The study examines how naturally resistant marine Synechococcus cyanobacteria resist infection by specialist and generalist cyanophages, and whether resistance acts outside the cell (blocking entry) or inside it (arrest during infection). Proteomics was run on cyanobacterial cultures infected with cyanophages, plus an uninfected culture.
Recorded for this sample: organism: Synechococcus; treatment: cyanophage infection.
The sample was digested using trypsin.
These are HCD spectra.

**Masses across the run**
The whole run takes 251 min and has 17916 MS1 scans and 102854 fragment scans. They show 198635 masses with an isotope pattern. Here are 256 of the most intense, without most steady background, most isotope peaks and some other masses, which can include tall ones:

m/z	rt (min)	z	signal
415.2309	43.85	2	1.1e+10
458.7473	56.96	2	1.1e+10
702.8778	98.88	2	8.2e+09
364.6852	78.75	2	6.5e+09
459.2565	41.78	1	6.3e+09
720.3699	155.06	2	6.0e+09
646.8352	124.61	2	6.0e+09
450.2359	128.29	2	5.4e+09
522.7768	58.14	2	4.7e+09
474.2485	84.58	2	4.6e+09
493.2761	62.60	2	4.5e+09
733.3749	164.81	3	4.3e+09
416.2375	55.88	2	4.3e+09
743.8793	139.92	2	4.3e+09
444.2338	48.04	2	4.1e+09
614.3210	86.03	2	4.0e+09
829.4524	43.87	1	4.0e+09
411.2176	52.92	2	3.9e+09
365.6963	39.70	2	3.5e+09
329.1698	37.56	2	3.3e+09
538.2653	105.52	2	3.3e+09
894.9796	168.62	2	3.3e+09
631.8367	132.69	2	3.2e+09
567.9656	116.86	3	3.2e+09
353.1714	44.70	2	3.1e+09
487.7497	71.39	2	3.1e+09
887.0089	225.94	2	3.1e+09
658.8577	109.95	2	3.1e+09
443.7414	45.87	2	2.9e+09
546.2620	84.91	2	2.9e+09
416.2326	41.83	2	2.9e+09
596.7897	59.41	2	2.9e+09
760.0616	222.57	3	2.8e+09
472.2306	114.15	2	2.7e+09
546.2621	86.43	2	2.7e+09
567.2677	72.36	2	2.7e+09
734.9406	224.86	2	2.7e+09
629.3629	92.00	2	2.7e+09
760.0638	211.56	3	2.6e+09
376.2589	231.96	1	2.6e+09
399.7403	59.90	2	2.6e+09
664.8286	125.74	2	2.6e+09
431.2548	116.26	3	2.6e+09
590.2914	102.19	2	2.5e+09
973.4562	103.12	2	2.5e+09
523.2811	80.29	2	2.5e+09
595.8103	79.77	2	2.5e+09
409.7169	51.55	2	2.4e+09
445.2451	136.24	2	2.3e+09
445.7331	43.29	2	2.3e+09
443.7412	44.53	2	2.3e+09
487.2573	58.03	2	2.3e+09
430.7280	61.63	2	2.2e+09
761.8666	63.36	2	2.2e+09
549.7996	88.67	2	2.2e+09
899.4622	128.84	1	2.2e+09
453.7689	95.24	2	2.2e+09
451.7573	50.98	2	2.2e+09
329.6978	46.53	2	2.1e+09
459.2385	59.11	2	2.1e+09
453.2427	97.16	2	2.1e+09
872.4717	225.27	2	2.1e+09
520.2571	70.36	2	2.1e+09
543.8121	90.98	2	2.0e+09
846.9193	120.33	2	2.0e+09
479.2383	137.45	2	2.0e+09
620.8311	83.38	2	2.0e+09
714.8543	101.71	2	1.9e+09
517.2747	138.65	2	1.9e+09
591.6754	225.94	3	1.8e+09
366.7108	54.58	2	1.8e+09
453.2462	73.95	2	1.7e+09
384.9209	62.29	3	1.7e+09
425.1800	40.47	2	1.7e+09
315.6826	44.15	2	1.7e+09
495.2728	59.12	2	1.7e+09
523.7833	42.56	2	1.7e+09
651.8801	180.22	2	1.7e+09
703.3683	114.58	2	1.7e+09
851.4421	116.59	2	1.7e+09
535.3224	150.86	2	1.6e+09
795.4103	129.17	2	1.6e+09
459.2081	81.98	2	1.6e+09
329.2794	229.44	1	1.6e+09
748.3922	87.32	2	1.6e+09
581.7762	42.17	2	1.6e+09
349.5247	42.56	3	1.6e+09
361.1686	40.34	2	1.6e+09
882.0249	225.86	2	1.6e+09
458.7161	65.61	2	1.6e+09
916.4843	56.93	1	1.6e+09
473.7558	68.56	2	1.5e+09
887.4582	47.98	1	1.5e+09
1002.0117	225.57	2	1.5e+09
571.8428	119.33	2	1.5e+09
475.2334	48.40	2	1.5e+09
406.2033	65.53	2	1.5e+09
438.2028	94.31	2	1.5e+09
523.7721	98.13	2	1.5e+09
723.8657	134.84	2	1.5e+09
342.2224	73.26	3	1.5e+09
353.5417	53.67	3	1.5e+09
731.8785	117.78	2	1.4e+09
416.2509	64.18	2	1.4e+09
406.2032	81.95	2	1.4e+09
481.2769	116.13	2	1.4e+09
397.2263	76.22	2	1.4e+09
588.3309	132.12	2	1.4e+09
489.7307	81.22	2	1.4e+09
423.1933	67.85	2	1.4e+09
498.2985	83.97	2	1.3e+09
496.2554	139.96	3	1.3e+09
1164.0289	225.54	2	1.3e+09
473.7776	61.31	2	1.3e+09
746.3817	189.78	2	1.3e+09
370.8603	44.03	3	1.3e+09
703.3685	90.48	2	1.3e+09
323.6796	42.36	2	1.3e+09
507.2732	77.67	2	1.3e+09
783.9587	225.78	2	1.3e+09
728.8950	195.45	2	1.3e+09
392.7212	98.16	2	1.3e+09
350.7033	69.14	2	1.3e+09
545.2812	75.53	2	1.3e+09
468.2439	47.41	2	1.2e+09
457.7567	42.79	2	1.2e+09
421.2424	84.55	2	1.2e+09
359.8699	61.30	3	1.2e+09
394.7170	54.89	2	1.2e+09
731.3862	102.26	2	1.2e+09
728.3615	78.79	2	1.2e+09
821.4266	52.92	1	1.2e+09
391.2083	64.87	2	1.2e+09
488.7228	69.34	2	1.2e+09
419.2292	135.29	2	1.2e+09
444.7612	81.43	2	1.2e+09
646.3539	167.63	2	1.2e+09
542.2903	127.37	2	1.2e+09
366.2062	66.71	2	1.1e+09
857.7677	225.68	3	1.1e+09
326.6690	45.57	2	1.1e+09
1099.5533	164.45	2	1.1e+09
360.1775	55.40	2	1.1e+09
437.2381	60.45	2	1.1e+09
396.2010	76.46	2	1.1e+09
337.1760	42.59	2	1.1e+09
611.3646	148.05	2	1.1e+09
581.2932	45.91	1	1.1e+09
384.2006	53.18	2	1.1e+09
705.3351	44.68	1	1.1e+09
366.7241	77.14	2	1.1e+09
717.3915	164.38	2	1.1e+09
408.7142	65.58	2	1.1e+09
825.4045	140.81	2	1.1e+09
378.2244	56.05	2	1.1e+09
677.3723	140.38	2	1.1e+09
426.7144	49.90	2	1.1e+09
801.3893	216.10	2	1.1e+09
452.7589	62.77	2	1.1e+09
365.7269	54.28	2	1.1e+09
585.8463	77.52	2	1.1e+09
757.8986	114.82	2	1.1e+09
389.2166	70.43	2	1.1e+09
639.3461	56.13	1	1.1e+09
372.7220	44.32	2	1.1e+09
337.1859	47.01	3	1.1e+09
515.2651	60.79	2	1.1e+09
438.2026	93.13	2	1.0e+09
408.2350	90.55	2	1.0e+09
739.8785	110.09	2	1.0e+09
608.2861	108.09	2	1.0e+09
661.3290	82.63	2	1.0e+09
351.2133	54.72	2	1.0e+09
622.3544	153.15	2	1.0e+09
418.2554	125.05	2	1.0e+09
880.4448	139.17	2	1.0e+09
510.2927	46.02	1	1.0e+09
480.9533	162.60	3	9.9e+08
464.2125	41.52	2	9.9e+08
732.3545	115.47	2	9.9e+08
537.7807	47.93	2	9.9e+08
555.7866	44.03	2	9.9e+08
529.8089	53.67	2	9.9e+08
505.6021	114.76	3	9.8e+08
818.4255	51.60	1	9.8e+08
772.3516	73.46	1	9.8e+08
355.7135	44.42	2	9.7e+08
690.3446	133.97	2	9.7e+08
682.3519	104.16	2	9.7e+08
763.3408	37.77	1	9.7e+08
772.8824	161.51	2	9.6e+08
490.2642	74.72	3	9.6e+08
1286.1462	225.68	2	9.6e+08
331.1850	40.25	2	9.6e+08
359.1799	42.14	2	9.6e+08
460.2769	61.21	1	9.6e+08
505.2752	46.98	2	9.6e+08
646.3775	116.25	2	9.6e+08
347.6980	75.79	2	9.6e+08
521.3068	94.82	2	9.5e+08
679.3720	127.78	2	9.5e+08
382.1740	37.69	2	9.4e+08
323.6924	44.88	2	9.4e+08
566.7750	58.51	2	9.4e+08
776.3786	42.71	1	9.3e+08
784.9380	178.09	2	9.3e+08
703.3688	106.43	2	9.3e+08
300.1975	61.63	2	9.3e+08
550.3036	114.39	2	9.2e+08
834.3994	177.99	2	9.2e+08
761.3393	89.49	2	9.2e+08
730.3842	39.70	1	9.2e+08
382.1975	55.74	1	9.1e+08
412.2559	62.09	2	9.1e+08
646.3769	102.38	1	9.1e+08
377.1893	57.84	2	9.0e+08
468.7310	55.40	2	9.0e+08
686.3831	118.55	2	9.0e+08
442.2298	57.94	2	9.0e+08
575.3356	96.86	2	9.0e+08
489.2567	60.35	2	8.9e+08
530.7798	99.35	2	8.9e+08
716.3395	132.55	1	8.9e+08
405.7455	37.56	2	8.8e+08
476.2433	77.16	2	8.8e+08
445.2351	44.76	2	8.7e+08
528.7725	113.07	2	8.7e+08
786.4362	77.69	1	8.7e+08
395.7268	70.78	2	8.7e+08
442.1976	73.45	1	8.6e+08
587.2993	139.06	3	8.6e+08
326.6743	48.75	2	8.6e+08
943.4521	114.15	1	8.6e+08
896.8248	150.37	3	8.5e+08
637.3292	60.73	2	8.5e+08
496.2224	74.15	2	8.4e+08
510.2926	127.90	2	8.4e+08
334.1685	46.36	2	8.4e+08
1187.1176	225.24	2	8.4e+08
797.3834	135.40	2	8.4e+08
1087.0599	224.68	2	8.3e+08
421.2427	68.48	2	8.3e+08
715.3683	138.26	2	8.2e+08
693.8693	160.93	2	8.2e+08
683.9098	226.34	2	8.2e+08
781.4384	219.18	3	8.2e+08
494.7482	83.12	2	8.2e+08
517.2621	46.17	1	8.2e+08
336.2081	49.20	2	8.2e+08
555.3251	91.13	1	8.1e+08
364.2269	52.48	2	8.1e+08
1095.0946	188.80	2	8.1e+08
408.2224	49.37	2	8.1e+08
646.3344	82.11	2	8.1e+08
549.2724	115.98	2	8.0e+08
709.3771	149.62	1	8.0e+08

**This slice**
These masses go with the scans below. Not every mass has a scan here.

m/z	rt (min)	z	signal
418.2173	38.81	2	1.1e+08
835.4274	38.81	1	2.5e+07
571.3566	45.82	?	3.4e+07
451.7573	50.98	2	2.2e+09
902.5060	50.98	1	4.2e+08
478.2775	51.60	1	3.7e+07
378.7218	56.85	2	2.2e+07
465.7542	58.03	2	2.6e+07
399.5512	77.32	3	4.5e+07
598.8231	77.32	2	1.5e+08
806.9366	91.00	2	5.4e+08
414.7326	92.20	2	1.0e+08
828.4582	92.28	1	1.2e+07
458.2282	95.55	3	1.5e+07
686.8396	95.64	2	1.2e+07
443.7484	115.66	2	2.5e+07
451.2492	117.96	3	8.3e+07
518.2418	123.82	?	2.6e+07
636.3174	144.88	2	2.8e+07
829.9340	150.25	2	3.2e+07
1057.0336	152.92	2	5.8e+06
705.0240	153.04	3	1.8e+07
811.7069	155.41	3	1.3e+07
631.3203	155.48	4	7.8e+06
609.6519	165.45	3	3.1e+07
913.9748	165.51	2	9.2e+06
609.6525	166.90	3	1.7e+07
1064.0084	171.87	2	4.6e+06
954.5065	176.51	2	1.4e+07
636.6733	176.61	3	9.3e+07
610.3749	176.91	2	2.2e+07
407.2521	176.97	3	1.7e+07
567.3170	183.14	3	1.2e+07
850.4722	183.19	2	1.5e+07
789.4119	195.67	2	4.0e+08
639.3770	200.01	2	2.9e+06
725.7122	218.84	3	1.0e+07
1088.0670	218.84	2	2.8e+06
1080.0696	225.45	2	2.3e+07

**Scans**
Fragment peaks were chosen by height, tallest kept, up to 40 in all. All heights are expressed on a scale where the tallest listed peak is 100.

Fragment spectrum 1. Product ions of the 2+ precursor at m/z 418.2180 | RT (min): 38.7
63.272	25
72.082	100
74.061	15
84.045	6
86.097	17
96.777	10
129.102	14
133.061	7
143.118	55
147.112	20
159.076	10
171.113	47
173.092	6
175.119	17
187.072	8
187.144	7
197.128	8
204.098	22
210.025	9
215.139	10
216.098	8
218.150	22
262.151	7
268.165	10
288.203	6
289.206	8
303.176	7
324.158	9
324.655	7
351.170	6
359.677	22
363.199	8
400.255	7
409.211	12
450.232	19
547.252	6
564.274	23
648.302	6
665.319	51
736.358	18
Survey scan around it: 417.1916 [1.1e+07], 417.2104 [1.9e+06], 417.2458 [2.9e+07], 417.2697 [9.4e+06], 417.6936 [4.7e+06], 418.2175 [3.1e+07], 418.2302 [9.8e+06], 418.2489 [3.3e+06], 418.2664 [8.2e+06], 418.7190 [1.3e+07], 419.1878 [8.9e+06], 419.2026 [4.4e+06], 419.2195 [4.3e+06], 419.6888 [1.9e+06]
Suggested sequence: VATNSTSR (confidence 99%)
Annotation:
72.082	imm(V)
74.061	imm(T)
143.118	a2
171.113	b2
173.092	int. AT
175.119	y1
216.098	int. TN
262.151	y2
324.158	y6-H2O²⁺
359.677	y7-H2O²⁺
363.199	y3
409.211	prec-H2O²⁺
450.232	y4
547.252	y5-NH3
564.274	y5
665.319	y6
736.358	y7

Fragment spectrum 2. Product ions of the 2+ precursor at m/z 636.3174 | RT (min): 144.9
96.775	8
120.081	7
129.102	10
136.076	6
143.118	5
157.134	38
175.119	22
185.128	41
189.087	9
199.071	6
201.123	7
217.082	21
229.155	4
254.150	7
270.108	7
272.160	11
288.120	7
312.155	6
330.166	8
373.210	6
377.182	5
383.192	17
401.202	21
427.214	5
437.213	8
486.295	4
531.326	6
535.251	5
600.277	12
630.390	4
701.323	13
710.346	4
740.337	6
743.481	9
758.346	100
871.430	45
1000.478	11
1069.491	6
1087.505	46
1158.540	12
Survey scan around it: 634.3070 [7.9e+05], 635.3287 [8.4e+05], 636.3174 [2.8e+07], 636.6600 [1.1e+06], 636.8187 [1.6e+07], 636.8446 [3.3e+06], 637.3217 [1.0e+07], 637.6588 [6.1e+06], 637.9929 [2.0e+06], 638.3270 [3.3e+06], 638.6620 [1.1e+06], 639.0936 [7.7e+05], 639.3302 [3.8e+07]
Suggested sequence: LASEIGTYFDR (confidence 99%)
Annotation:
120.081	imm(F)
136.076	imm(Y)
157.134	a2
175.119	y1
185.128	b2
189.087	int. SE-CO
199.071	int. SE-H2O
217.082	int. SE
254.150	b3-H2O
270.108	int. ASE-H2O
272.160	b3
288.120	int. ASE
312.155	int. SEI-H2O
330.166	int. SEI
373.210	a4
383.192	b4-H2O
401.202	b4
427.214	y7-H2O²⁺
437.213	y3
535.251	y9-H2O²⁺
600.277	y4
701.323	y5
740.337	y6-H2O
758.346	y6
871.430	y7
1000.478	y8
1069.491	y9-H2O
1087.505	y9
1158.540	y10

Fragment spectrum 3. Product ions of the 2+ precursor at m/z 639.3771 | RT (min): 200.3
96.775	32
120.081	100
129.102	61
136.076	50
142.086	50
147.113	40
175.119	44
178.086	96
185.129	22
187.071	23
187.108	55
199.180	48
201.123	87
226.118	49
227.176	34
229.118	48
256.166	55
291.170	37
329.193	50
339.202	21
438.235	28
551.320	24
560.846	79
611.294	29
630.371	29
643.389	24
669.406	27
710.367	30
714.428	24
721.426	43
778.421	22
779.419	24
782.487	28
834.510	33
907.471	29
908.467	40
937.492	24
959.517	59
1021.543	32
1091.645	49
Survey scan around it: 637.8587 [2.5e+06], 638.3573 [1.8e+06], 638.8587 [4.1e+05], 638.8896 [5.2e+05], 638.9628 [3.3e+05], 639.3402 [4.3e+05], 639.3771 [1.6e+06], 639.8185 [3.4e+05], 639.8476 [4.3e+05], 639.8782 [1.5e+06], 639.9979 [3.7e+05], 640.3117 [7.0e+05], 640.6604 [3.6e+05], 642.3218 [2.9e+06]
Suggested sequence: K[Carboxymethyl]GSLLGIIGSFK (confidence 75%); alternatively something else (confidence 25%)
Annotation:
120.081	imm(F)
129.102	y1-H2O
147.113	y1
226.118	b2-H2O
438.235	y4
551.320	y5
630.371	prec-H2O²⁺
721.426	y7
834.510	y8
1091.645	y11

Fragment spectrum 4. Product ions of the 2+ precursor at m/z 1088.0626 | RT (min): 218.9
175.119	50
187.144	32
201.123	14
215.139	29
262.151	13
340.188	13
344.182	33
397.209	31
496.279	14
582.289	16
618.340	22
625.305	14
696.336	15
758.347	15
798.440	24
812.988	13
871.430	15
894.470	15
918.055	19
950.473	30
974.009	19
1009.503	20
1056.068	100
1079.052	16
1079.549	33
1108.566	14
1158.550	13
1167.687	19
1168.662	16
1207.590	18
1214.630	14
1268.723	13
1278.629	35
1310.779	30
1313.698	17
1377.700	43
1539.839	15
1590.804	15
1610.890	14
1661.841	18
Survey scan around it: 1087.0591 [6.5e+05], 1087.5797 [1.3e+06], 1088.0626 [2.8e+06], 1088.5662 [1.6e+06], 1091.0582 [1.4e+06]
Suggested sequence: LDVSVANVVAQAM[Oxidation]KE[Methyl]WATGR (confidence 25%); alternatively LDVSVANVVAQAM[Oxidation]K[Methyl]EWATGR (confidence 5%); alternatively something else (confidence 70%)
The site of the modification is ambiguous.
Annotation (best match):
175.119	y1
201.123	a2
397.209	b4-H2O
496.279	b5-H2O
798.440	b8
974.009	y18²⁺
1056.068	prec-CH4SO²⁺
1079.052	prec-H2O²⁺
1079.549	prec-H2O²⁺+i
1207.590	y10
1214.630	y11-CH4SO
1278.629	y11
1313.698	y12-CH4SO
1377.700	y12
1590.804	y14
1661.841	y15

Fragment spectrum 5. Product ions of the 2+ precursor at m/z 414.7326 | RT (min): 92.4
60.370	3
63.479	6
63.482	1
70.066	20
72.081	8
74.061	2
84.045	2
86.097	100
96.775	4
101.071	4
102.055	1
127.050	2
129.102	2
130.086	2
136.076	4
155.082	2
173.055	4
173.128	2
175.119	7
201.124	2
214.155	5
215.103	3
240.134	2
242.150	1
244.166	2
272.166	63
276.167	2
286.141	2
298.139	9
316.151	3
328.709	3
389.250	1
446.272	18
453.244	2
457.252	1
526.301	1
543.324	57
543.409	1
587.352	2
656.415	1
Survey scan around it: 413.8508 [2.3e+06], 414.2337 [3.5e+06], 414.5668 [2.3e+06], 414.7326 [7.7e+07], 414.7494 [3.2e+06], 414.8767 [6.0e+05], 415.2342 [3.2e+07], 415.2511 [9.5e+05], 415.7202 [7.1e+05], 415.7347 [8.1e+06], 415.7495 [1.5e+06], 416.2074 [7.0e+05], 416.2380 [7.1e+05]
Suggested sequence: GDLPGLTR (confidence 99%)
Annotation:
70.066	imm(P)
74.061	imm(T)
86.097	imm(L/I)
155.082	int. PG
173.055	b2
175.119	y1
272.166	y5²⁺
276.167	y2
286.141	b3
328.709	y6²⁺
389.250	y3
446.272	y4
526.301	y5-NH3
543.324	y5
656.415	y6

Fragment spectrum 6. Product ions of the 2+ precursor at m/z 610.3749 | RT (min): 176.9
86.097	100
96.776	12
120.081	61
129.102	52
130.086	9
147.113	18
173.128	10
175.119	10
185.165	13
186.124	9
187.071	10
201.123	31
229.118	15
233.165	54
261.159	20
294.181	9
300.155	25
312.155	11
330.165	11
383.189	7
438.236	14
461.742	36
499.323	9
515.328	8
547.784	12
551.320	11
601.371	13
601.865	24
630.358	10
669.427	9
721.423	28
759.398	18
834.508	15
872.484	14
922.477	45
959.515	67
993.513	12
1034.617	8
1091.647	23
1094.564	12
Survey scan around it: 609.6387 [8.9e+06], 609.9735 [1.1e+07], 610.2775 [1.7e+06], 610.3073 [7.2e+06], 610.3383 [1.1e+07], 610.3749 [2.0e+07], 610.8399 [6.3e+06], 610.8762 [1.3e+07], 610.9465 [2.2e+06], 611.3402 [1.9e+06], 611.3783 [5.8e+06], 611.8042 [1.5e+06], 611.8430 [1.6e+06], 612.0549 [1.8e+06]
Suggested sequence: KGSLLGIIGSFK (confidence 99%)
Annotation:
86.097	imm(L/I)
120.081	imm(F)
129.102	y1-H2O
130.086	y1-NH3
147.113	y1
173.128	int. SL-CO
186.124	b2
201.123	int. SL
294.181	y2
438.236	y4
499.323	b5
551.320	y5
601.371	prec-H2O²⁺
601.865	prec-NH3²⁺
669.427	b7
721.423	y7
834.508	y8
1034.617	y10
1091.647	y11

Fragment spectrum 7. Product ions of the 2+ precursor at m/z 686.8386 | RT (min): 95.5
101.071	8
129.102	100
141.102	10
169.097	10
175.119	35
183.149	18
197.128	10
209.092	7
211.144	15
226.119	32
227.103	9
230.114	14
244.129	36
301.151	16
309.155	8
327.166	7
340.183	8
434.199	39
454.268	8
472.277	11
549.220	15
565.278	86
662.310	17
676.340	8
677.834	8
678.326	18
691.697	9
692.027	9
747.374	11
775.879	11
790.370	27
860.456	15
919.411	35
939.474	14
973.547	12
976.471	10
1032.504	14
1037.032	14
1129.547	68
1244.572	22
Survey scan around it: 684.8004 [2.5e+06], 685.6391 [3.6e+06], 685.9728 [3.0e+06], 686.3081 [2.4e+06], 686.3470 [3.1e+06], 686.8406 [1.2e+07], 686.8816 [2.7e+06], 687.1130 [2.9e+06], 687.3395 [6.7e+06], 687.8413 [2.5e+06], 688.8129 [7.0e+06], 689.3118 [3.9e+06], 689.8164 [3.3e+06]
Suggested sequence: KDPLEQIDSGDR (confidence 99%)
Annotation:
101.071	imm(Q)
175.119	y1
183.149	int. PL-CO
211.144	int. PL
226.119	b2-H2O
227.103	b2-NH3
244.129	b2
434.199	y4
454.268	b4
565.278	y10²⁺
662.310	y6
677.834	prec-H2O²⁺
678.326	prec-NH3²⁺
790.370	y7
919.411	y8
939.474	b8
1032.504	y9
1129.547	y10
1244.572	y11

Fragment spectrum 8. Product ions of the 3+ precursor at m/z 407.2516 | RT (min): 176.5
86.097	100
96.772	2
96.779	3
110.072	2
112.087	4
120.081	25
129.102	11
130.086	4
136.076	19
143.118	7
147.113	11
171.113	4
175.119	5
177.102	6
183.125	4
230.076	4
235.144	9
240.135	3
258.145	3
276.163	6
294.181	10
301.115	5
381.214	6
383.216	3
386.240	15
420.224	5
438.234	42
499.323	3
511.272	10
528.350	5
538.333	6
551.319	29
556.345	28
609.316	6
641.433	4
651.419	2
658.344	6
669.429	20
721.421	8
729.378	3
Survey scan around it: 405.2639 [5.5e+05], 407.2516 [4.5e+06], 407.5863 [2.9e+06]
The same neutral mass as scan 6, at another charge and at about the same time. Recurring here: that scan's b5, b7, y1, y2, y4, y5 and y7.
Suggested sequence: KGSLLGIIGSFK (confidence 99%)
Annotation:
86.097	imm(L/I)
120.081	imm(F)
129.102	y1-H2O
130.086	y1-NH3
143.118	int. LG-CO
147.113	y1
171.113	int. LG
240.135	int. GSL-H2O
258.145	int. GSL
276.163	y5²⁺
294.181	y2
381.214	y3
386.240	b4
420.224	y4-H2O
438.234	y4
499.323	b5
528.350	a6
538.333	b6-H2O
551.319	y5
556.345	b6
641.433	a7
651.419	b7-H2O
669.429	b7
721.421	y7

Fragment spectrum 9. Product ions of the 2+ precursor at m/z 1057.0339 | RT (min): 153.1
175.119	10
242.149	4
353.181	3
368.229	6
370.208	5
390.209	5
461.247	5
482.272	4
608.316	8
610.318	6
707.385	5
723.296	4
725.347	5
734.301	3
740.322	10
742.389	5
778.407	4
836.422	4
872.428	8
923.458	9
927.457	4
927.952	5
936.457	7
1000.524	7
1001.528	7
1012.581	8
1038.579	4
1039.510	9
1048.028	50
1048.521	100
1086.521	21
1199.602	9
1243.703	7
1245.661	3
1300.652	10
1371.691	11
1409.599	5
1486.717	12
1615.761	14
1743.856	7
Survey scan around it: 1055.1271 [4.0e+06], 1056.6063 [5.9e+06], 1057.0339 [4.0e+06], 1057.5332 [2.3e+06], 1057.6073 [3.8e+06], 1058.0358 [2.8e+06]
Suggested sequence: QLQKEDATIYSEVFATNR (confidence 99%)
Annotation:
175.119	y1
242.149	b2
353.181	b3-NH3
370.208	b3
390.209	y3
461.247	y4
608.316	y5
610.318	b5-NH3
707.385	y6
725.347	b6-NH3
836.422	y7
872.428	y15²⁺
923.458	y8
927.457	y16-H2O²⁺
927.952	y16-NH3²⁺
936.457	y16²⁺
1048.028	prec-H2O²⁺
1048.521	prec-NH3²⁺
1086.521	y9
1199.602	y10
1300.652	y11
1371.691	y12
1486.717	y13
1615.761	y14
1743.856	y15

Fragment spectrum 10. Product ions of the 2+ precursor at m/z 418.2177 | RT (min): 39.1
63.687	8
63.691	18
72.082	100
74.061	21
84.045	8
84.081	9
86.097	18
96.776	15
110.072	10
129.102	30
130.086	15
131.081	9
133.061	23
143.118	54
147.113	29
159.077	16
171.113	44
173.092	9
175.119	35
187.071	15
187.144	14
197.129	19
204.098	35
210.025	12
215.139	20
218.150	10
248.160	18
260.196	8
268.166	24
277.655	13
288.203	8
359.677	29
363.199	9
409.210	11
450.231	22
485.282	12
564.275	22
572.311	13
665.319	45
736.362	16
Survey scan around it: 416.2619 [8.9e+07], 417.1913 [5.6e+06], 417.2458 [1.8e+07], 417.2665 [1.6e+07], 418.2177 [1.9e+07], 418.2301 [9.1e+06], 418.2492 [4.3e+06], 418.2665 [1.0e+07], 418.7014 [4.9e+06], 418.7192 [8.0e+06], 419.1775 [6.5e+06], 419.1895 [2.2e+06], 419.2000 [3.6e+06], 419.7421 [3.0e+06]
Same precursor as scan 1 and at about the same time. Shared peaks include scan 1's b2, y1, y3, y4, y5, y6 and y7.
Suggested sequence: VATNSTSR (confidence 99%)
Annotation:
72.082	imm(V)
74.061	imm(T)
143.118	a2
171.113	b2
173.092	int. AT
175.119	y1
359.677	y7-H2O²⁺
363.199	y3
409.210	prec-H2O²⁺
450.231	y4
564.275	y5
665.319	y6
736.362	y7

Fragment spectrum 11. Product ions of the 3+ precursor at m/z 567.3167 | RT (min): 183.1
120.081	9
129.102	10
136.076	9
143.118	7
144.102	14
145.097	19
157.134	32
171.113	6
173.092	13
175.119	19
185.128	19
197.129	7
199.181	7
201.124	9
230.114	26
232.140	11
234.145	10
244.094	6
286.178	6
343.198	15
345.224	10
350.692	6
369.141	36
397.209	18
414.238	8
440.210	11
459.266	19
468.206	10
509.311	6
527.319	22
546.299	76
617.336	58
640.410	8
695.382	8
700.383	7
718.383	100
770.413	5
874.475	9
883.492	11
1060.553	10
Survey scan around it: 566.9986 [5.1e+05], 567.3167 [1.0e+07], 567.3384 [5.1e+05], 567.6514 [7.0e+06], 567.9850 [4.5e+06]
Suggested sequence: AITQLIADGVTASNLGR (confidence 99%)
Annotation:
143.118	int. LG-CO
145.097	int. TA-CO
157.134	a2
171.113	int. LG
173.092	int. TA
175.119	y1
185.128	b2
201.124	int. VT
230.114	int. TQ
232.140	y2
244.094	int. ADG
286.178	b3
343.198	int. ITQ
345.224	y3
350.692	y7-H2O²⁺
397.209	b4-NH3
414.238	b4
459.266	y4
509.311	b5-H2O
527.319	b5
546.299	y5
617.336	y6
718.383	y7
874.475	y9
883.492	b9

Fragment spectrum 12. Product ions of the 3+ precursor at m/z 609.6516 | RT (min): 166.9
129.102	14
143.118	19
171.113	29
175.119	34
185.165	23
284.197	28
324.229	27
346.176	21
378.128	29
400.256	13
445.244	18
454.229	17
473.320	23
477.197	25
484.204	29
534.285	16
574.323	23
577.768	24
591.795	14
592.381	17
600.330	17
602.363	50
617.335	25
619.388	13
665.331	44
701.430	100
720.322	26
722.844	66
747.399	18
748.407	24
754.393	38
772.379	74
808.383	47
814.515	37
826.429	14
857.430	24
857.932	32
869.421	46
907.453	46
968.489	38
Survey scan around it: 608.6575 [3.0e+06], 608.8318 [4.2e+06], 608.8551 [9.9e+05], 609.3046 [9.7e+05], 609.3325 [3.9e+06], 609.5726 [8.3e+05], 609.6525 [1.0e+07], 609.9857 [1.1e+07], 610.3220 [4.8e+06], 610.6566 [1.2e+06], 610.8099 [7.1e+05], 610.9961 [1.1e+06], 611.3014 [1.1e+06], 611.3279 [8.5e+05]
Suggested sequence: LGIVDFDVVDHSNLQR (confidence 99%)
Annotation:
143.118	a2
171.113	b2
175.119	y1
284.197	b3
378.128	int. DFD
477.197	int. VDFD
534.285	y9²⁺
591.795	y10²⁺
617.335	y5
665.331	y11²⁺
722.844	y12²⁺
754.393	y6
772.379	y13²⁺
857.430	y15²⁺
857.932	y15²⁺+i
869.421	y7
968.489	y8

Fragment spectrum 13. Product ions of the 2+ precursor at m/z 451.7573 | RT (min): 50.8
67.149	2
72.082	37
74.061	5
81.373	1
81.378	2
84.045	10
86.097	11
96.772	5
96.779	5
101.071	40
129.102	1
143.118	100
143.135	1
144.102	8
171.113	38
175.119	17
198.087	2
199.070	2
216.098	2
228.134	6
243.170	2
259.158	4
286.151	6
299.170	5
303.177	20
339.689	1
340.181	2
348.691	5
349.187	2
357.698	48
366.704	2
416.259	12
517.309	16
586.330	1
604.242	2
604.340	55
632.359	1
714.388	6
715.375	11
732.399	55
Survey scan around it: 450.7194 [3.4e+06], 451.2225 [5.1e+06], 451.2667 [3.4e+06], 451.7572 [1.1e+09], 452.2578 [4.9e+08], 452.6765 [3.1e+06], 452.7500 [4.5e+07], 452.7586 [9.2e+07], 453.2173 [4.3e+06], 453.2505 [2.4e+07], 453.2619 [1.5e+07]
Suggested sequence: AVQSTLQR (confidence 99%)
Annotation:
72.082	imm(V)
74.061	imm(T)
84.045	imm(Q-NH3)
86.097	imm(L/I)
101.071	imm(Q)
143.118	a2
171.113	b2
175.119	y1
198.087	int. QS-H2O
216.098	int. QS
228.134	int. VQ
259.158	y4²⁺
286.151	y2-NH3
299.170	b3
303.177	y2
357.698	y6-H2O²⁺
366.704	y6²⁺
416.259	y3
517.309	y4
586.330	y5-H2O
604.340	y5
714.388	y6-H2O
715.375	y6-NH3
732.399	y6

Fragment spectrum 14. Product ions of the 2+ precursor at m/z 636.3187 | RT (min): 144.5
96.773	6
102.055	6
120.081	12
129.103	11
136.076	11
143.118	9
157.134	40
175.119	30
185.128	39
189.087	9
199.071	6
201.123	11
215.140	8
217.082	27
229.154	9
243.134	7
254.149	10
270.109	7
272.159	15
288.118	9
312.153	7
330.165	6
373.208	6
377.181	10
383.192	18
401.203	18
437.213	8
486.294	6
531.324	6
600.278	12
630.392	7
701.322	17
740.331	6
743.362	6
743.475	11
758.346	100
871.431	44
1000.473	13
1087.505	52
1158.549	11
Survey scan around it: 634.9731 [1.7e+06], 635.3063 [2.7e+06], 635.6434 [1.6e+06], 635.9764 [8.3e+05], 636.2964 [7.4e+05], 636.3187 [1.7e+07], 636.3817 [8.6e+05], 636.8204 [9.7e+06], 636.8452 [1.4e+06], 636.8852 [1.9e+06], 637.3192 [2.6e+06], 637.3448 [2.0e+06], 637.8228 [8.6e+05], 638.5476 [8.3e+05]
The same precursor as scan 2 and at about the same time. Shared peaks include scan 2's y3, y4, y5, y6, y7, y8, y9 and y10.
Suggested sequence: LASEIGTYFDR (confidence 99%)
Annotation:
102.055	imm(E)
120.081	imm(F)
136.076	imm(Y)
157.134	a2
175.119	y1
185.128	b2
189.087	int. SE-CO
199.071	int. SE-H2O
215.140	int. EI-CO
217.082	int. SE
243.134	int. EI
254.149	b3-H2O
270.109	int. ASE-H2O
272.159	b3
288.118	int. ASE
312.153	int. SEI-H2O
330.165	int. SEI
373.208	a4
383.192	b4-H2O
401.203	b4
437.213	y3
600.278	y4
701.322	y5
740.331	y6-H2O
758.346	y6
871.431	y7
1000.473	y8
1087.505	y9
1158.549	y10

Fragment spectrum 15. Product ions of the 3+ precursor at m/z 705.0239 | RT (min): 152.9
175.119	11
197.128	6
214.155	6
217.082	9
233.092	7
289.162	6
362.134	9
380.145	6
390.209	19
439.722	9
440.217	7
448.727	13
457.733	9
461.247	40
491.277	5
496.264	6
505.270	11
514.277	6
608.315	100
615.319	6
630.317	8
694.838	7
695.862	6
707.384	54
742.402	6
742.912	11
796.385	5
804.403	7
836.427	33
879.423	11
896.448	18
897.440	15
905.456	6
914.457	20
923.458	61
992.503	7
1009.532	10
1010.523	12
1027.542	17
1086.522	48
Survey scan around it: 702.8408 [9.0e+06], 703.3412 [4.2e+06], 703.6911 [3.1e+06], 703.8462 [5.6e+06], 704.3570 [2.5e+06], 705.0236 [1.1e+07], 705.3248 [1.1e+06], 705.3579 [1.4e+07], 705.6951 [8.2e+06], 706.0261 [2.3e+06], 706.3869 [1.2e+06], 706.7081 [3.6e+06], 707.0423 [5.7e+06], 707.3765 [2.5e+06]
Same neutral mass as scan 9, at another charge and at about the same time. Recurring here: scan 9's y1, y3, y4, y5, y6, y7, y8 and y9.
Suggested sequence: QLQKEDATIYSEVFATNR (confidence 99%)
Annotation:
175.119	y1
214.155	a2
217.082	int. SE
289.162	y2
362.134	int. YSE-H2O
380.145	int. YSE
390.209	y3
448.727	b8-H2O²⁺
457.733	b8²⁺
461.247	y4
505.270	b9-H2O²⁺
514.277	b9²⁺
608.315	y5
630.317	b11-H2O²⁺
694.838	b12-H2O²⁺
707.384	y6
796.385	b7-NH3
836.427	y7
896.448	b8-H2O
897.440	b8-NH3
905.456	y8-H2O
914.457	b8
923.458	y8
1009.532	b9-H2O
1010.523	b9-NH3
1027.542	b9
1086.522	y9

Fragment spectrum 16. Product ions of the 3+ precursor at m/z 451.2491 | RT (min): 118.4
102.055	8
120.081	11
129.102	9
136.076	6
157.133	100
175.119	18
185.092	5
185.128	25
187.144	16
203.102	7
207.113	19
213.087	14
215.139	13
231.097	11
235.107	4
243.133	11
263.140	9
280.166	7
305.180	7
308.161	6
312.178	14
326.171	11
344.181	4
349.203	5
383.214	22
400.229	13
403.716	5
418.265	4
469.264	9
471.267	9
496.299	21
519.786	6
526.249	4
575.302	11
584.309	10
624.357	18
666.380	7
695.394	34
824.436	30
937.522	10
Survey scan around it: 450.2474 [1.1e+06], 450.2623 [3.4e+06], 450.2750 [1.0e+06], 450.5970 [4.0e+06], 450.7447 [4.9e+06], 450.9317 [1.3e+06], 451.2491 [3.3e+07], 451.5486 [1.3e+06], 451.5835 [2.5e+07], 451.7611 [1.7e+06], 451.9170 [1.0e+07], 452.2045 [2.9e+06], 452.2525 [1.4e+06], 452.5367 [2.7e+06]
Suggested sequence: AIETLEAQLAHR (confidence 99%)
Annotation:
102.055	imm(E)
157.133	a2
175.119	y1
185.128	b2
187.144	int. TL-CO
203.102	int. ET-CO
213.087	int. ET-H2O
215.139	int. TL
231.097	int. ET
243.133	int. IE
312.178	y2
326.171	int. IET-H2O
344.181	int. IET
383.214	y3
403.716	y7-H2O²⁺
469.264	y8²⁺
496.299	y4
519.786	y9²⁺
575.302	y10-H2O²⁺
584.309	y10²⁺
624.357	y5
695.394	y6
824.436	y7
937.522	y8

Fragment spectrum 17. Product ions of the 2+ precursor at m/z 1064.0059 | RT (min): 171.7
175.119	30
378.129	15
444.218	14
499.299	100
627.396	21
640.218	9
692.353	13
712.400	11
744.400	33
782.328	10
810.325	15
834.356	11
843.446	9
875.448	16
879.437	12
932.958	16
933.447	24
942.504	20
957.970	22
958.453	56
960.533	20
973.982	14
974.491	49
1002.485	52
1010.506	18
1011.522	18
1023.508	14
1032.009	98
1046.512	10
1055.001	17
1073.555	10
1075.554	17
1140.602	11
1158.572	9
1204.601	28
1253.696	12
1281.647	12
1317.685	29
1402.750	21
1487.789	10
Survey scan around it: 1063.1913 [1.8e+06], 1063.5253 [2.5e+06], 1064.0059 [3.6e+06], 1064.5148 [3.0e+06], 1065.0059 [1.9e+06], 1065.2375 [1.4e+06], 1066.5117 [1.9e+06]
Suggested sequence: FDDFDGLLDDSM[Oxidation]IKPVQR (confidence 90%)
Annotation:
175.119	y1
378.129	b3
499.299	y4
627.396	y5
640.218	b5
712.400	y13-CH4SO²⁺
744.400	y13²⁺
810.325	b7
843.446	y15-CH4SO²⁺
875.448	y15²⁺
932.958	y16²⁺
1032.009	prec-CH4SO²⁺
1055.001	prec-H2O²⁺
1140.602	y10-CH4SO
1204.601	y10
1317.685	y11
1487.789	y13

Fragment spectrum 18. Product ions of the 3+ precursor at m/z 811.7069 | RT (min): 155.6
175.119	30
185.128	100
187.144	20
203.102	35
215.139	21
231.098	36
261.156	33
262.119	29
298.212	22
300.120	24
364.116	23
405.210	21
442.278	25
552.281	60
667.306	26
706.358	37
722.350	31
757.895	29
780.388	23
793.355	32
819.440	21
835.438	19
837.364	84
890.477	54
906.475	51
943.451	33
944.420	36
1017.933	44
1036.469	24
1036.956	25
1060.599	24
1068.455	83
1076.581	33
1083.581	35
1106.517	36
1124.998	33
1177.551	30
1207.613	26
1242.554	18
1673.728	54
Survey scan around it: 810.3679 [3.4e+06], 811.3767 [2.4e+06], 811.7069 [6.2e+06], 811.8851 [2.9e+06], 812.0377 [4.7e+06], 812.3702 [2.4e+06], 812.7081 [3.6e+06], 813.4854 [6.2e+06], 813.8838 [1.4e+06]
Suggested sequence: ALLTM[Oxidation]DVW[Oxidation]EHAYYLDYQNR (confidence 25%); alternatively ALLTM[Oxidation]DVWEH[Oxidation]AYYLDYQNR (confidence 15%); alternatively something else (confidence 60%)
The site of the modification is ambiguous.
Annotation (best match):
175.119	y1
185.128	b2
298.212	b3
364.116	int. TM[Oxidation]D
837.364	y12²⁺
944.420	y14²⁺
1017.933	y15²⁺
1068.455	y16²⁺
1124.998	y17²⁺
1673.728	y12

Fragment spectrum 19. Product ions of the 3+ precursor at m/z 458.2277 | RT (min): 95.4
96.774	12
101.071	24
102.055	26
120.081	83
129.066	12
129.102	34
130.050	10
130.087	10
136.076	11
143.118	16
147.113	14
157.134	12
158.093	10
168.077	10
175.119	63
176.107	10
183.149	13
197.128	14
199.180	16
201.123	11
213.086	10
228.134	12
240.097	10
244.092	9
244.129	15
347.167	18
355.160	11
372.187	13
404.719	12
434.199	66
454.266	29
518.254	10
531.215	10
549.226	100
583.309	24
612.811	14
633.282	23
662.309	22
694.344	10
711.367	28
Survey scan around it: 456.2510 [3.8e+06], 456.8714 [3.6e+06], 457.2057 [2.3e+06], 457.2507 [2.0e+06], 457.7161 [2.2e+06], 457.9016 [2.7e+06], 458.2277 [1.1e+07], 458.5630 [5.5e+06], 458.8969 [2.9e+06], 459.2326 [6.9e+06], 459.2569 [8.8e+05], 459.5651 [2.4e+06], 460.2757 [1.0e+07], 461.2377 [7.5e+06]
Same neutral mass as scan 7, at another charge and at about the same time. The peaks in common include that scan's b2, b4, y1, y4 and y6.
Suggested sequence: KDPLEQIDSGDR (confidence 99%)
Annotation:
101.071	imm(Q)
102.055	imm(E)
158.093	y1-NH3
175.119	y1
213.086	int. DP
244.129	b2
347.167	y3
434.199	y4
454.266	b4
531.215	y5-H2O
549.226	y5
583.309	b5
662.309	y6
694.344	b6-NH3
711.367	b6

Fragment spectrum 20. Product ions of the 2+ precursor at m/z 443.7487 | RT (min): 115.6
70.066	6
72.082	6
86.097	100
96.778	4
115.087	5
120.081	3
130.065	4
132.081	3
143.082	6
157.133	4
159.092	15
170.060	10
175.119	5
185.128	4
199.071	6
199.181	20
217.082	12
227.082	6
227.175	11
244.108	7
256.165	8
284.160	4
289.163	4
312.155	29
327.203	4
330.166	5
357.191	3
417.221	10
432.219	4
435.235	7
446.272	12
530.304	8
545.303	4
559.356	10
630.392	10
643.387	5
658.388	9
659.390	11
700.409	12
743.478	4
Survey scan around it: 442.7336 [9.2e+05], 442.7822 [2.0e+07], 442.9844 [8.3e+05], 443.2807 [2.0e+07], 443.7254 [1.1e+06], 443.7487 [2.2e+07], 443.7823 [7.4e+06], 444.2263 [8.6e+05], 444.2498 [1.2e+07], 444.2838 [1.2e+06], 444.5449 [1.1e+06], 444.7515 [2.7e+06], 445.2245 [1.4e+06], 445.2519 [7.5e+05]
Suggested sequence: WGLIQGGR (confidence 99%)
Annotation:
86.097	imm(L/I)
159.092	imm(W)
175.119	y1
199.181	int. LI-CO
227.175	int. LI
244.108	b2
289.163	y3
357.191	b3
417.221	y4
435.235	prec-NH3²⁺
530.304	y5
643.387	y6
700.409	y7

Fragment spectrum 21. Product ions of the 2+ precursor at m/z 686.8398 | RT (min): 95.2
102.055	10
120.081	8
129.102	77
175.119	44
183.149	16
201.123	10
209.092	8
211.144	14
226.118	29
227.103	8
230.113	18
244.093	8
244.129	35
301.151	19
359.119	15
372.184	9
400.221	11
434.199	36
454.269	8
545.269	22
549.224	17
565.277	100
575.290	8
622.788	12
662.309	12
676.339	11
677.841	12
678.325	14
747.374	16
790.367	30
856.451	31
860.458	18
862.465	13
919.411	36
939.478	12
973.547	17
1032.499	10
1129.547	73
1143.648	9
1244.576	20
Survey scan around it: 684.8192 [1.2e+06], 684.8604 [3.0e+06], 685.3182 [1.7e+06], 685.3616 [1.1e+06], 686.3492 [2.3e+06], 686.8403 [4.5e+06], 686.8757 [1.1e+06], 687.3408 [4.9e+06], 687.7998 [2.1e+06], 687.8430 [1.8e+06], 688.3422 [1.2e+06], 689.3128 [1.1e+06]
Same precursor as scan 7 and at about the same time. The peaks in common include scan 7's y4, y6, y7, y8, y9, y10, y10²⁺ and y11.
Suggested sequence: KDPLEQIDSGDR (confidence 99%)
Annotation:
102.055	imm(E)
175.119	y1
183.149	int. PL-CO
211.144	int. PL
226.118	b2-H2O
227.103	b2-NH3
244.129	b2
434.199	y4
454.269	b4
549.224	y5
565.277	y10²⁺
622.788	y11²⁺
662.309	y6
678.325	prec-NH3²⁺
790.367	y7
919.411	y8
939.478	b8
1032.499	y9
1129.547	y10
1244.576	y11

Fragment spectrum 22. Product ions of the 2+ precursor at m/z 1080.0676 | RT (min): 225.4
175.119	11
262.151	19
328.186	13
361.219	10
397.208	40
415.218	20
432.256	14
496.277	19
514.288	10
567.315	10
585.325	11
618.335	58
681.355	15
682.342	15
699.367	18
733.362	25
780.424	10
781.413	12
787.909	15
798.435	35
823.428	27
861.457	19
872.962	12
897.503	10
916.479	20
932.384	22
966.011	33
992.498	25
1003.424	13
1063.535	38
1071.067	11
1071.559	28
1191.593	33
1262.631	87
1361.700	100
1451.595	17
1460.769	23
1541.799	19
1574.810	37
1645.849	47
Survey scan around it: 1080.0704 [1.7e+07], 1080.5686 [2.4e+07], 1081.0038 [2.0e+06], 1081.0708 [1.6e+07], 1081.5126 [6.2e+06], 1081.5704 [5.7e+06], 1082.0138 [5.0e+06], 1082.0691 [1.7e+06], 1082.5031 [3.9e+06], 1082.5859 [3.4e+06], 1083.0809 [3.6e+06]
Suggested sequence: LDVSVANVVAQAMKE[Methyl]WATGR (confidence 80%); alternatively something else (confidence 20%)
Annotation:
175.119	y1
328.186	b3
397.208	b4-H2O
415.218	b4
496.277	b5-H2O
514.288	b5
567.315	b6-H2O
585.325	b6
681.355	y12²⁺
682.342	b7-NH3
699.367	b7
733.362	y6
780.424	b8-H2O
781.413	b8-NH3
787.909	y14²⁺
798.435	b8
823.428	y15²⁺
861.457	y7
872.962	y16²⁺
897.503	b9
916.479	y17²⁺
966.011	y18²⁺
992.498	y8
1063.535	y9
1071.067	prec-H2O²⁺
1071.559	prec-NH3²⁺
1191.593	y10
1262.631	y11
1361.700	y12
1460.769	y13
1574.810	y14
1645.849	y15

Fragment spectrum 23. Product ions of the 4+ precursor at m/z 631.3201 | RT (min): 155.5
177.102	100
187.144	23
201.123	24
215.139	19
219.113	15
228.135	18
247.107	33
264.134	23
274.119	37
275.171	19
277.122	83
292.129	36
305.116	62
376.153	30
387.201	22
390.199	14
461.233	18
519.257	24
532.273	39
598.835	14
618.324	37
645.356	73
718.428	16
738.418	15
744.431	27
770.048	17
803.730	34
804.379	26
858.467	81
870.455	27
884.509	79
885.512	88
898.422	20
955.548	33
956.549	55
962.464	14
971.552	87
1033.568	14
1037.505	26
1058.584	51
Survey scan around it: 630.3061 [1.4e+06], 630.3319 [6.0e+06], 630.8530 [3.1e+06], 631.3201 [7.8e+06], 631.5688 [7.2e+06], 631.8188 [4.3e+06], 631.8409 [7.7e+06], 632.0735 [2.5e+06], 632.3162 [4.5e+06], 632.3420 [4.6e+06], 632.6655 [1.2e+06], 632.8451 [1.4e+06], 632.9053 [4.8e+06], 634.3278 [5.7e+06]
Suggested sequence: ITEGVVKDEYTHLNYGQEWLK (confidence 90%)
Annotation:
187.144	a2
215.139	b2
519.257	y8²⁺
770.048	y19³⁺
803.730	y20³⁺
898.422	y14²⁺
962.464	y15²⁺
1037.505	y8

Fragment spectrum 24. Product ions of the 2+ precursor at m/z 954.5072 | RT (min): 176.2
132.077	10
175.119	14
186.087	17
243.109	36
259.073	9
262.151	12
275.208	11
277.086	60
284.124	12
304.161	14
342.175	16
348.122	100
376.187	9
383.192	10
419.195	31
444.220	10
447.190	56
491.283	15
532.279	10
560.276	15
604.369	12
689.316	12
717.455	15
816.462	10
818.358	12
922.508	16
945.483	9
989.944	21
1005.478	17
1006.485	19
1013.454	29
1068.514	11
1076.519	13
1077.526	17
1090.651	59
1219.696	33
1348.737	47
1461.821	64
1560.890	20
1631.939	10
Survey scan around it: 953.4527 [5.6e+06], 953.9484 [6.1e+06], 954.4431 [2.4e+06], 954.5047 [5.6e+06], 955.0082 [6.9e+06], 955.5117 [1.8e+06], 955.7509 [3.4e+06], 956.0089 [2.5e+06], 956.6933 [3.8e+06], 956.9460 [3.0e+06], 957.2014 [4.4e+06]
Suggested sequence: M[Oxidation]EAVLEEPYILLTDKK (confidence 99%)
Annotation:
259.073	b2-H2O
275.208	y2
277.086	b2
284.124	b3-CH4SO
348.122	b3
383.192	b4-CH4SO
419.195	a4
447.190	b4
491.283	y4
532.279	a5
560.276	b5
604.369	y5
689.316	b6
717.455	y6
816.462	y14²⁺
818.358	b7
922.508	prec-CH4SO²⁺
1090.651	y9
1219.696	y10
1348.737	y11
1461.821	y12
1560.890	y13
1631.939	y14

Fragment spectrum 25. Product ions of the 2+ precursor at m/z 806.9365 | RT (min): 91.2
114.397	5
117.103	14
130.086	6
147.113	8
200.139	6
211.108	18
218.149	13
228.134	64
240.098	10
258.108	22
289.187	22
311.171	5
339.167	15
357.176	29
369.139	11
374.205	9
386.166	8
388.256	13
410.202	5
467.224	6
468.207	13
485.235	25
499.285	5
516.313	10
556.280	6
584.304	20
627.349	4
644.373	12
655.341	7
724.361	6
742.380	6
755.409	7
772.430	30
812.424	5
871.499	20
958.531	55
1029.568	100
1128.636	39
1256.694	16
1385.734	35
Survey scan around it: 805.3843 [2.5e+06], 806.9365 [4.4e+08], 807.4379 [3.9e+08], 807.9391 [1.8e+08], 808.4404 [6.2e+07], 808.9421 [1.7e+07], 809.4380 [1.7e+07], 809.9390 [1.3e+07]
Suggested sequence: no peptide assigned

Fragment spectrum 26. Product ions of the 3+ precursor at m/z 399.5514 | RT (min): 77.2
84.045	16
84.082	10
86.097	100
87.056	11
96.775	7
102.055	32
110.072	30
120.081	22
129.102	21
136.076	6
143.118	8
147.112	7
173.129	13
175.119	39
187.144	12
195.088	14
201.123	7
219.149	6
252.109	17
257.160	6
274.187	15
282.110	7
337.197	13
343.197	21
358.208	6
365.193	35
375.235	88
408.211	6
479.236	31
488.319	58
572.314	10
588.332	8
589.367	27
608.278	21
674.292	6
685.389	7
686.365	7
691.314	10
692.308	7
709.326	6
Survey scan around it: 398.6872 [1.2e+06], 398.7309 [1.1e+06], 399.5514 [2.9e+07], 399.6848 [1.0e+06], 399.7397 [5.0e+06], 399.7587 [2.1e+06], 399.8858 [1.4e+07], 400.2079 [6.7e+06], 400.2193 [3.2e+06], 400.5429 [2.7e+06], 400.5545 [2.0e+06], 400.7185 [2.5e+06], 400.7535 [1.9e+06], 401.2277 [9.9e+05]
Suggested sequence: HGGLNQ[Deamidated]TITVR (confidence 90%); alternatively HGGLN[Deamidated]QTITVR (confidence 10%)
The site of the modification is ambiguous.
Annotation (best match):
86.097	imm(L/I)
87.056	imm(N)
110.072	imm(H)
173.129	int. TV-CO
175.119	y1
195.088	b2
201.123	int. TV
252.109	b3
257.160	y2-NH3
274.187	y2
337.197	a4
358.208	y3-NH3
365.193	b4
375.235	y3
479.236	b5
488.319	y4
589.367	y5
608.278	b6
691.314	b7-H2O
709.326	b7

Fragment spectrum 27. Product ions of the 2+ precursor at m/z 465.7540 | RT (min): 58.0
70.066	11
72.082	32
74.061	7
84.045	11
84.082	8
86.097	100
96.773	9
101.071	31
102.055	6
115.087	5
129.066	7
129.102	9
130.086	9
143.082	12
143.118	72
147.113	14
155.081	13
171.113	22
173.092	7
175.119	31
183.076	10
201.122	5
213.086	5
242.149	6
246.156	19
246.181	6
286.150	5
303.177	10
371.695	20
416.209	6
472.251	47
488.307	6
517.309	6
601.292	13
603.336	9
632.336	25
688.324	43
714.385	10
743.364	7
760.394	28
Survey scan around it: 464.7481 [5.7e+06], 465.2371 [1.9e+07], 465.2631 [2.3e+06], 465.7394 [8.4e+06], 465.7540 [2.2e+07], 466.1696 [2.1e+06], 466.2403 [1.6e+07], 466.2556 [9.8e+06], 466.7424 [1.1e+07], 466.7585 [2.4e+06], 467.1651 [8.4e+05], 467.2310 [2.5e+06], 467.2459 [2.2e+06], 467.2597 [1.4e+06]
Relative to scan 13, the neutral mass is about 27.99 Da heavier. Shared peaks include scan 13's b2, y1, y2 and y4. Shifted by that mass: scan 13's y5 to 632.336, y6 to 760.394.
Suggested sequence: AVQS[Formyl]TLQR (confidence 85%); alternatively something else (confidence 15%)
Annotation:
72.082	imm(V)
74.061	imm(T)
84.045	imm(Q-NH3)
86.097	imm(L/I)
101.071	imm(Q)
143.118	a2
171.113	b2
175.119	y1
242.149	int. LQ
286.150	y2-NH3
303.177	y2
371.695	y6-H2O²⁺
517.309	y4
632.336	y5
743.364	y6-NH3
760.394	y6

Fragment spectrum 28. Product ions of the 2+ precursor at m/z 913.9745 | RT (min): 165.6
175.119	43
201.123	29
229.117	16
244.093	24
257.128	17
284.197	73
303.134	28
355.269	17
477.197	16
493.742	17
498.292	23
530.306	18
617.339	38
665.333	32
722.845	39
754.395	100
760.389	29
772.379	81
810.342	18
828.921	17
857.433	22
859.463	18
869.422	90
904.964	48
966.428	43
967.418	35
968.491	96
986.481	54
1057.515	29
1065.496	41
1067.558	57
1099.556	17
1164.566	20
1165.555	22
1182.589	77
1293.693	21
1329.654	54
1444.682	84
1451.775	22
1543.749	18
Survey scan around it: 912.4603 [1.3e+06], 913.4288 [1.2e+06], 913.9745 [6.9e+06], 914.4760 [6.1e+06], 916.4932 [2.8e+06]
The same neutral mass as scan 12, at another charge. The peaks in common include that scan's y5, y6, y7, y8, y11²⁺, y12²⁺, y13²⁺ and y15²⁺.
Suggested sequence: LGIVDFDVVDHSNLQR (confidence 99%)
Annotation:
175.119	y1
284.197	b3
477.197	int. VDFD
498.292	b5
530.306	y4
617.339	y5
665.333	y11²⁺
722.845	y12²⁺
754.395	y6
760.389	b7
772.379	y13²⁺
828.921	y14²⁺
857.433	y15²⁺
859.463	b8
869.422	y7
904.964	prec-H2O²⁺
968.491	y8
1067.558	y9
1164.566	y10-H2O
1165.555	y10-NH3
1182.589	y10
1329.654	y11
1444.682	y12
1543.749	y13

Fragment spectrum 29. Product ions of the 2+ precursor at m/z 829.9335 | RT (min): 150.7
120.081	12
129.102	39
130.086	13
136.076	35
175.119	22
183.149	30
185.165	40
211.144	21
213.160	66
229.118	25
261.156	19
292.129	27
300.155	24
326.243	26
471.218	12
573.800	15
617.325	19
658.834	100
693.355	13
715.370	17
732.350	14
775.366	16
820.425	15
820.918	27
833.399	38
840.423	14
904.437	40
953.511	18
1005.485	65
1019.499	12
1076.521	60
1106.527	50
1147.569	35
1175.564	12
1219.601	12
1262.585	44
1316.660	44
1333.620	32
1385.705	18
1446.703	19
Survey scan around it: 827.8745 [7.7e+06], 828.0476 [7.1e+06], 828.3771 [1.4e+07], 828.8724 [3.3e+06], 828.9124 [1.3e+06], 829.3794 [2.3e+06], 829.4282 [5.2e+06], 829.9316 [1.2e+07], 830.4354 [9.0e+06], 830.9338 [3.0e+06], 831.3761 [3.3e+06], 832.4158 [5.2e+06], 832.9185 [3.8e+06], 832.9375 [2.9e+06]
Suggested sequence: LVLADAATATDGELE[Methyl]R (confidence 45%); alternatively LVLADAATATDGE[Methyl]LER (confidence 40%); alternatively something else (confidence 15%)
The site of the modification is ambiguous.
Annotation (best match):
175.119	y1
185.165	a2
213.160	b2
300.155	int. LAD
326.243	b3
617.325	y5
732.350	y6
833.399	y7
904.437	y8
1005.485	y9
1076.521	y10
1262.585	y12
1333.620	y13
1446.703	y14

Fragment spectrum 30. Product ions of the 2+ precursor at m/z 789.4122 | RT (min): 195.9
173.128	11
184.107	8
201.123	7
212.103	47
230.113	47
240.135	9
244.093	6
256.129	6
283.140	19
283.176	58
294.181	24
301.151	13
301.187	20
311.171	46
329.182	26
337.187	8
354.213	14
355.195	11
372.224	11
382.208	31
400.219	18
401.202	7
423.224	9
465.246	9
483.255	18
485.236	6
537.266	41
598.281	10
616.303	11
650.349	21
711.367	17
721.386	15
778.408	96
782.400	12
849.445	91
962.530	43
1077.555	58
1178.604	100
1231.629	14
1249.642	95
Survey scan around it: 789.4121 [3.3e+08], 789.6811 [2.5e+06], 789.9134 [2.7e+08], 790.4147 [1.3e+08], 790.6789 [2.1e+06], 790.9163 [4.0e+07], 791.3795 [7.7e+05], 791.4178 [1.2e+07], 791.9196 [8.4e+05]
Suggested sequence: no reliable match

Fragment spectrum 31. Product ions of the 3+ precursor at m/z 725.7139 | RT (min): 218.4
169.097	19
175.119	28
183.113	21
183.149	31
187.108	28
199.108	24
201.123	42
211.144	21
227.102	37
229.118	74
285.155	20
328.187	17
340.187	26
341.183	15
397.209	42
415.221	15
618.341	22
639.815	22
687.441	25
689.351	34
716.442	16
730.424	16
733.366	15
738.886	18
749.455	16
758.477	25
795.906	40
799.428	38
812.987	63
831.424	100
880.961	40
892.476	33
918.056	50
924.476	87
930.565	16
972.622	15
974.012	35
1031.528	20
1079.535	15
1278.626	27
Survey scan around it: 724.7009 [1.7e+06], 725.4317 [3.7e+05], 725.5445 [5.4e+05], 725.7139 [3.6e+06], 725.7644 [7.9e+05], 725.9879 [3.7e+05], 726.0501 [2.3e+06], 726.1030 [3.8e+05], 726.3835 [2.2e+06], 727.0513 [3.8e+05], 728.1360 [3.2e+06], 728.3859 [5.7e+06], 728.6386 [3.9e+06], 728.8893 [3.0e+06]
Suggested sequence: LDVSVANVVAQAM[Oxidation]KE[Methyl]WATGR (confidence 80%); alternatively something else (confidence 20%)
Annotation:
169.097	int. VS-H2O
175.119	y1
187.108	int. VS
201.123	a2
229.118	b2
285.155	int. VAN
328.187	b3
397.209	b4-H2O
415.221	b4
639.815	y11²⁺
689.351	y12²⁺
733.366	y6
738.886	y13²⁺
795.906	y14²⁺
799.428	y15-CH4SO²⁺
831.424	y15²⁺
880.961	y16²⁺
892.476	y17-CH4SO²⁺
924.476	y17²⁺
974.012	y18²⁺
1031.528	y19²⁺
1079.535	y9
1278.626	y11

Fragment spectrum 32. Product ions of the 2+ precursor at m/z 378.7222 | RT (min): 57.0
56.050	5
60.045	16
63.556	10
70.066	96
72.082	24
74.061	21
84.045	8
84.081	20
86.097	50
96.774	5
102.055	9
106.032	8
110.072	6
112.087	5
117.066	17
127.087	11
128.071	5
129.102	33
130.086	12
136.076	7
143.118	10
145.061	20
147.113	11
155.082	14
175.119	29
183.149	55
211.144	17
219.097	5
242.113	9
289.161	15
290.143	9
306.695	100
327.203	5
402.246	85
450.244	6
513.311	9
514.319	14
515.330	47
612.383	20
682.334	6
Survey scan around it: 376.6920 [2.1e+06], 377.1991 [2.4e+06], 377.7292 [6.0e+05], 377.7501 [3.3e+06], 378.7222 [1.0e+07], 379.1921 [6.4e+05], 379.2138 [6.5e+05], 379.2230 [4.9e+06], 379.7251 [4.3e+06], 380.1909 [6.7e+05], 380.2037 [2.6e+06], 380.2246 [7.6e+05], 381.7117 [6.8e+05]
Suggested sequence: SGPILNR (confidence 98%)
Annotation:
60.045	a1
70.066	imm(P)
86.097	imm(L/I)
112.087	imm(R-NH3)
117.066	a2
127.087	int. GP-CO
145.061	b2
155.082	int. GP
175.119	y1
183.149	int. PI-CO
211.144	int. PI
242.113	b3
289.161	y2
306.695	y5²⁺
402.246	y3
515.330	y4
612.383	y5

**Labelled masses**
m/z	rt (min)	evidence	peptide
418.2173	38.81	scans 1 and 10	VATNSTSR
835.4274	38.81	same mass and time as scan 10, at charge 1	VATNSTSR
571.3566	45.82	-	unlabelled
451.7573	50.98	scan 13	AVQSTLQR
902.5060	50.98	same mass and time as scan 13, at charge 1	AVQSTLQR
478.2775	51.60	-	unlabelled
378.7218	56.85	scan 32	SGPILNR
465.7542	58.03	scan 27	AVQS[Formyl]TLQR
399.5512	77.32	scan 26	HGGLNQ[Deamidated]TITVR (site uncertain)
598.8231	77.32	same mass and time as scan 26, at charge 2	HGGLNQ[Deamidated]TITVR (site uncertain)
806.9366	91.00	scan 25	unlabelled
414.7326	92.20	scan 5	GDLPGLTR
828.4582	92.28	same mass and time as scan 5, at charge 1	GDLPGLTR
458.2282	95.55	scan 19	KDPLEQIDSGDR
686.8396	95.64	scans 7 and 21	KDPLEQIDSGDR
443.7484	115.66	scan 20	WGLIQGGR
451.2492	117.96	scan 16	AIETLEAQLAHR
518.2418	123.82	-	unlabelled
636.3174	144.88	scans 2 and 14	LASEIGTYFDR
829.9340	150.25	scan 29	LVLADAATATDGELE[Methyl]R (site uncertain)
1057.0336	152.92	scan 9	QLQKEDATIYSEVFATNR
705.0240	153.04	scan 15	QLQKEDATIYSEVFATNR
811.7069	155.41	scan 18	ALLTM[Oxidation]DVW[Oxidation]EHAYYLDYQNR (only a guess)
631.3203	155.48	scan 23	ITEGVVKDEYTHLNYGQEWLK
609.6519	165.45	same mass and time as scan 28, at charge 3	LGIVDFDVVDHSNLQR
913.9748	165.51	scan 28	LGIVDFDVVDHSNLQR
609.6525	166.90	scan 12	LGIVDFDVVDHSNLQR
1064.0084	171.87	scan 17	FDDFDGLLDDSM[Oxidation]IKPVQR
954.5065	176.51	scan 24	M[Oxidation]EAVLEEPYILLTDKK
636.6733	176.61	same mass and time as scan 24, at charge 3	M[Oxidation]EAVLEEPYILLTDKK
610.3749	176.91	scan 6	KGSLLGIIGSFK
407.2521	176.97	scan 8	KGSLLGIIGSFK
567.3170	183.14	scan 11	AITQLIADGVTASNLGR
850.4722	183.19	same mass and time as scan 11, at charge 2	AITQLIADGVTASNLGR
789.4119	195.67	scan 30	unlabelled
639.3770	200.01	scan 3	K[Carboxymethyl]GSLLGIIGSFK (uncertain)
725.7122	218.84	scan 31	LDVSVANVVAQAM[Oxidation]KE[Methyl]WATGR (uncertain)
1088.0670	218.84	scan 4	LDVSVANVVAQAM[Oxidation]KE[Methyl]WATGR (only a guess)
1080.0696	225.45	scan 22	LDVSVANVVAQAMKE[Methyl]WATGR (uncertain)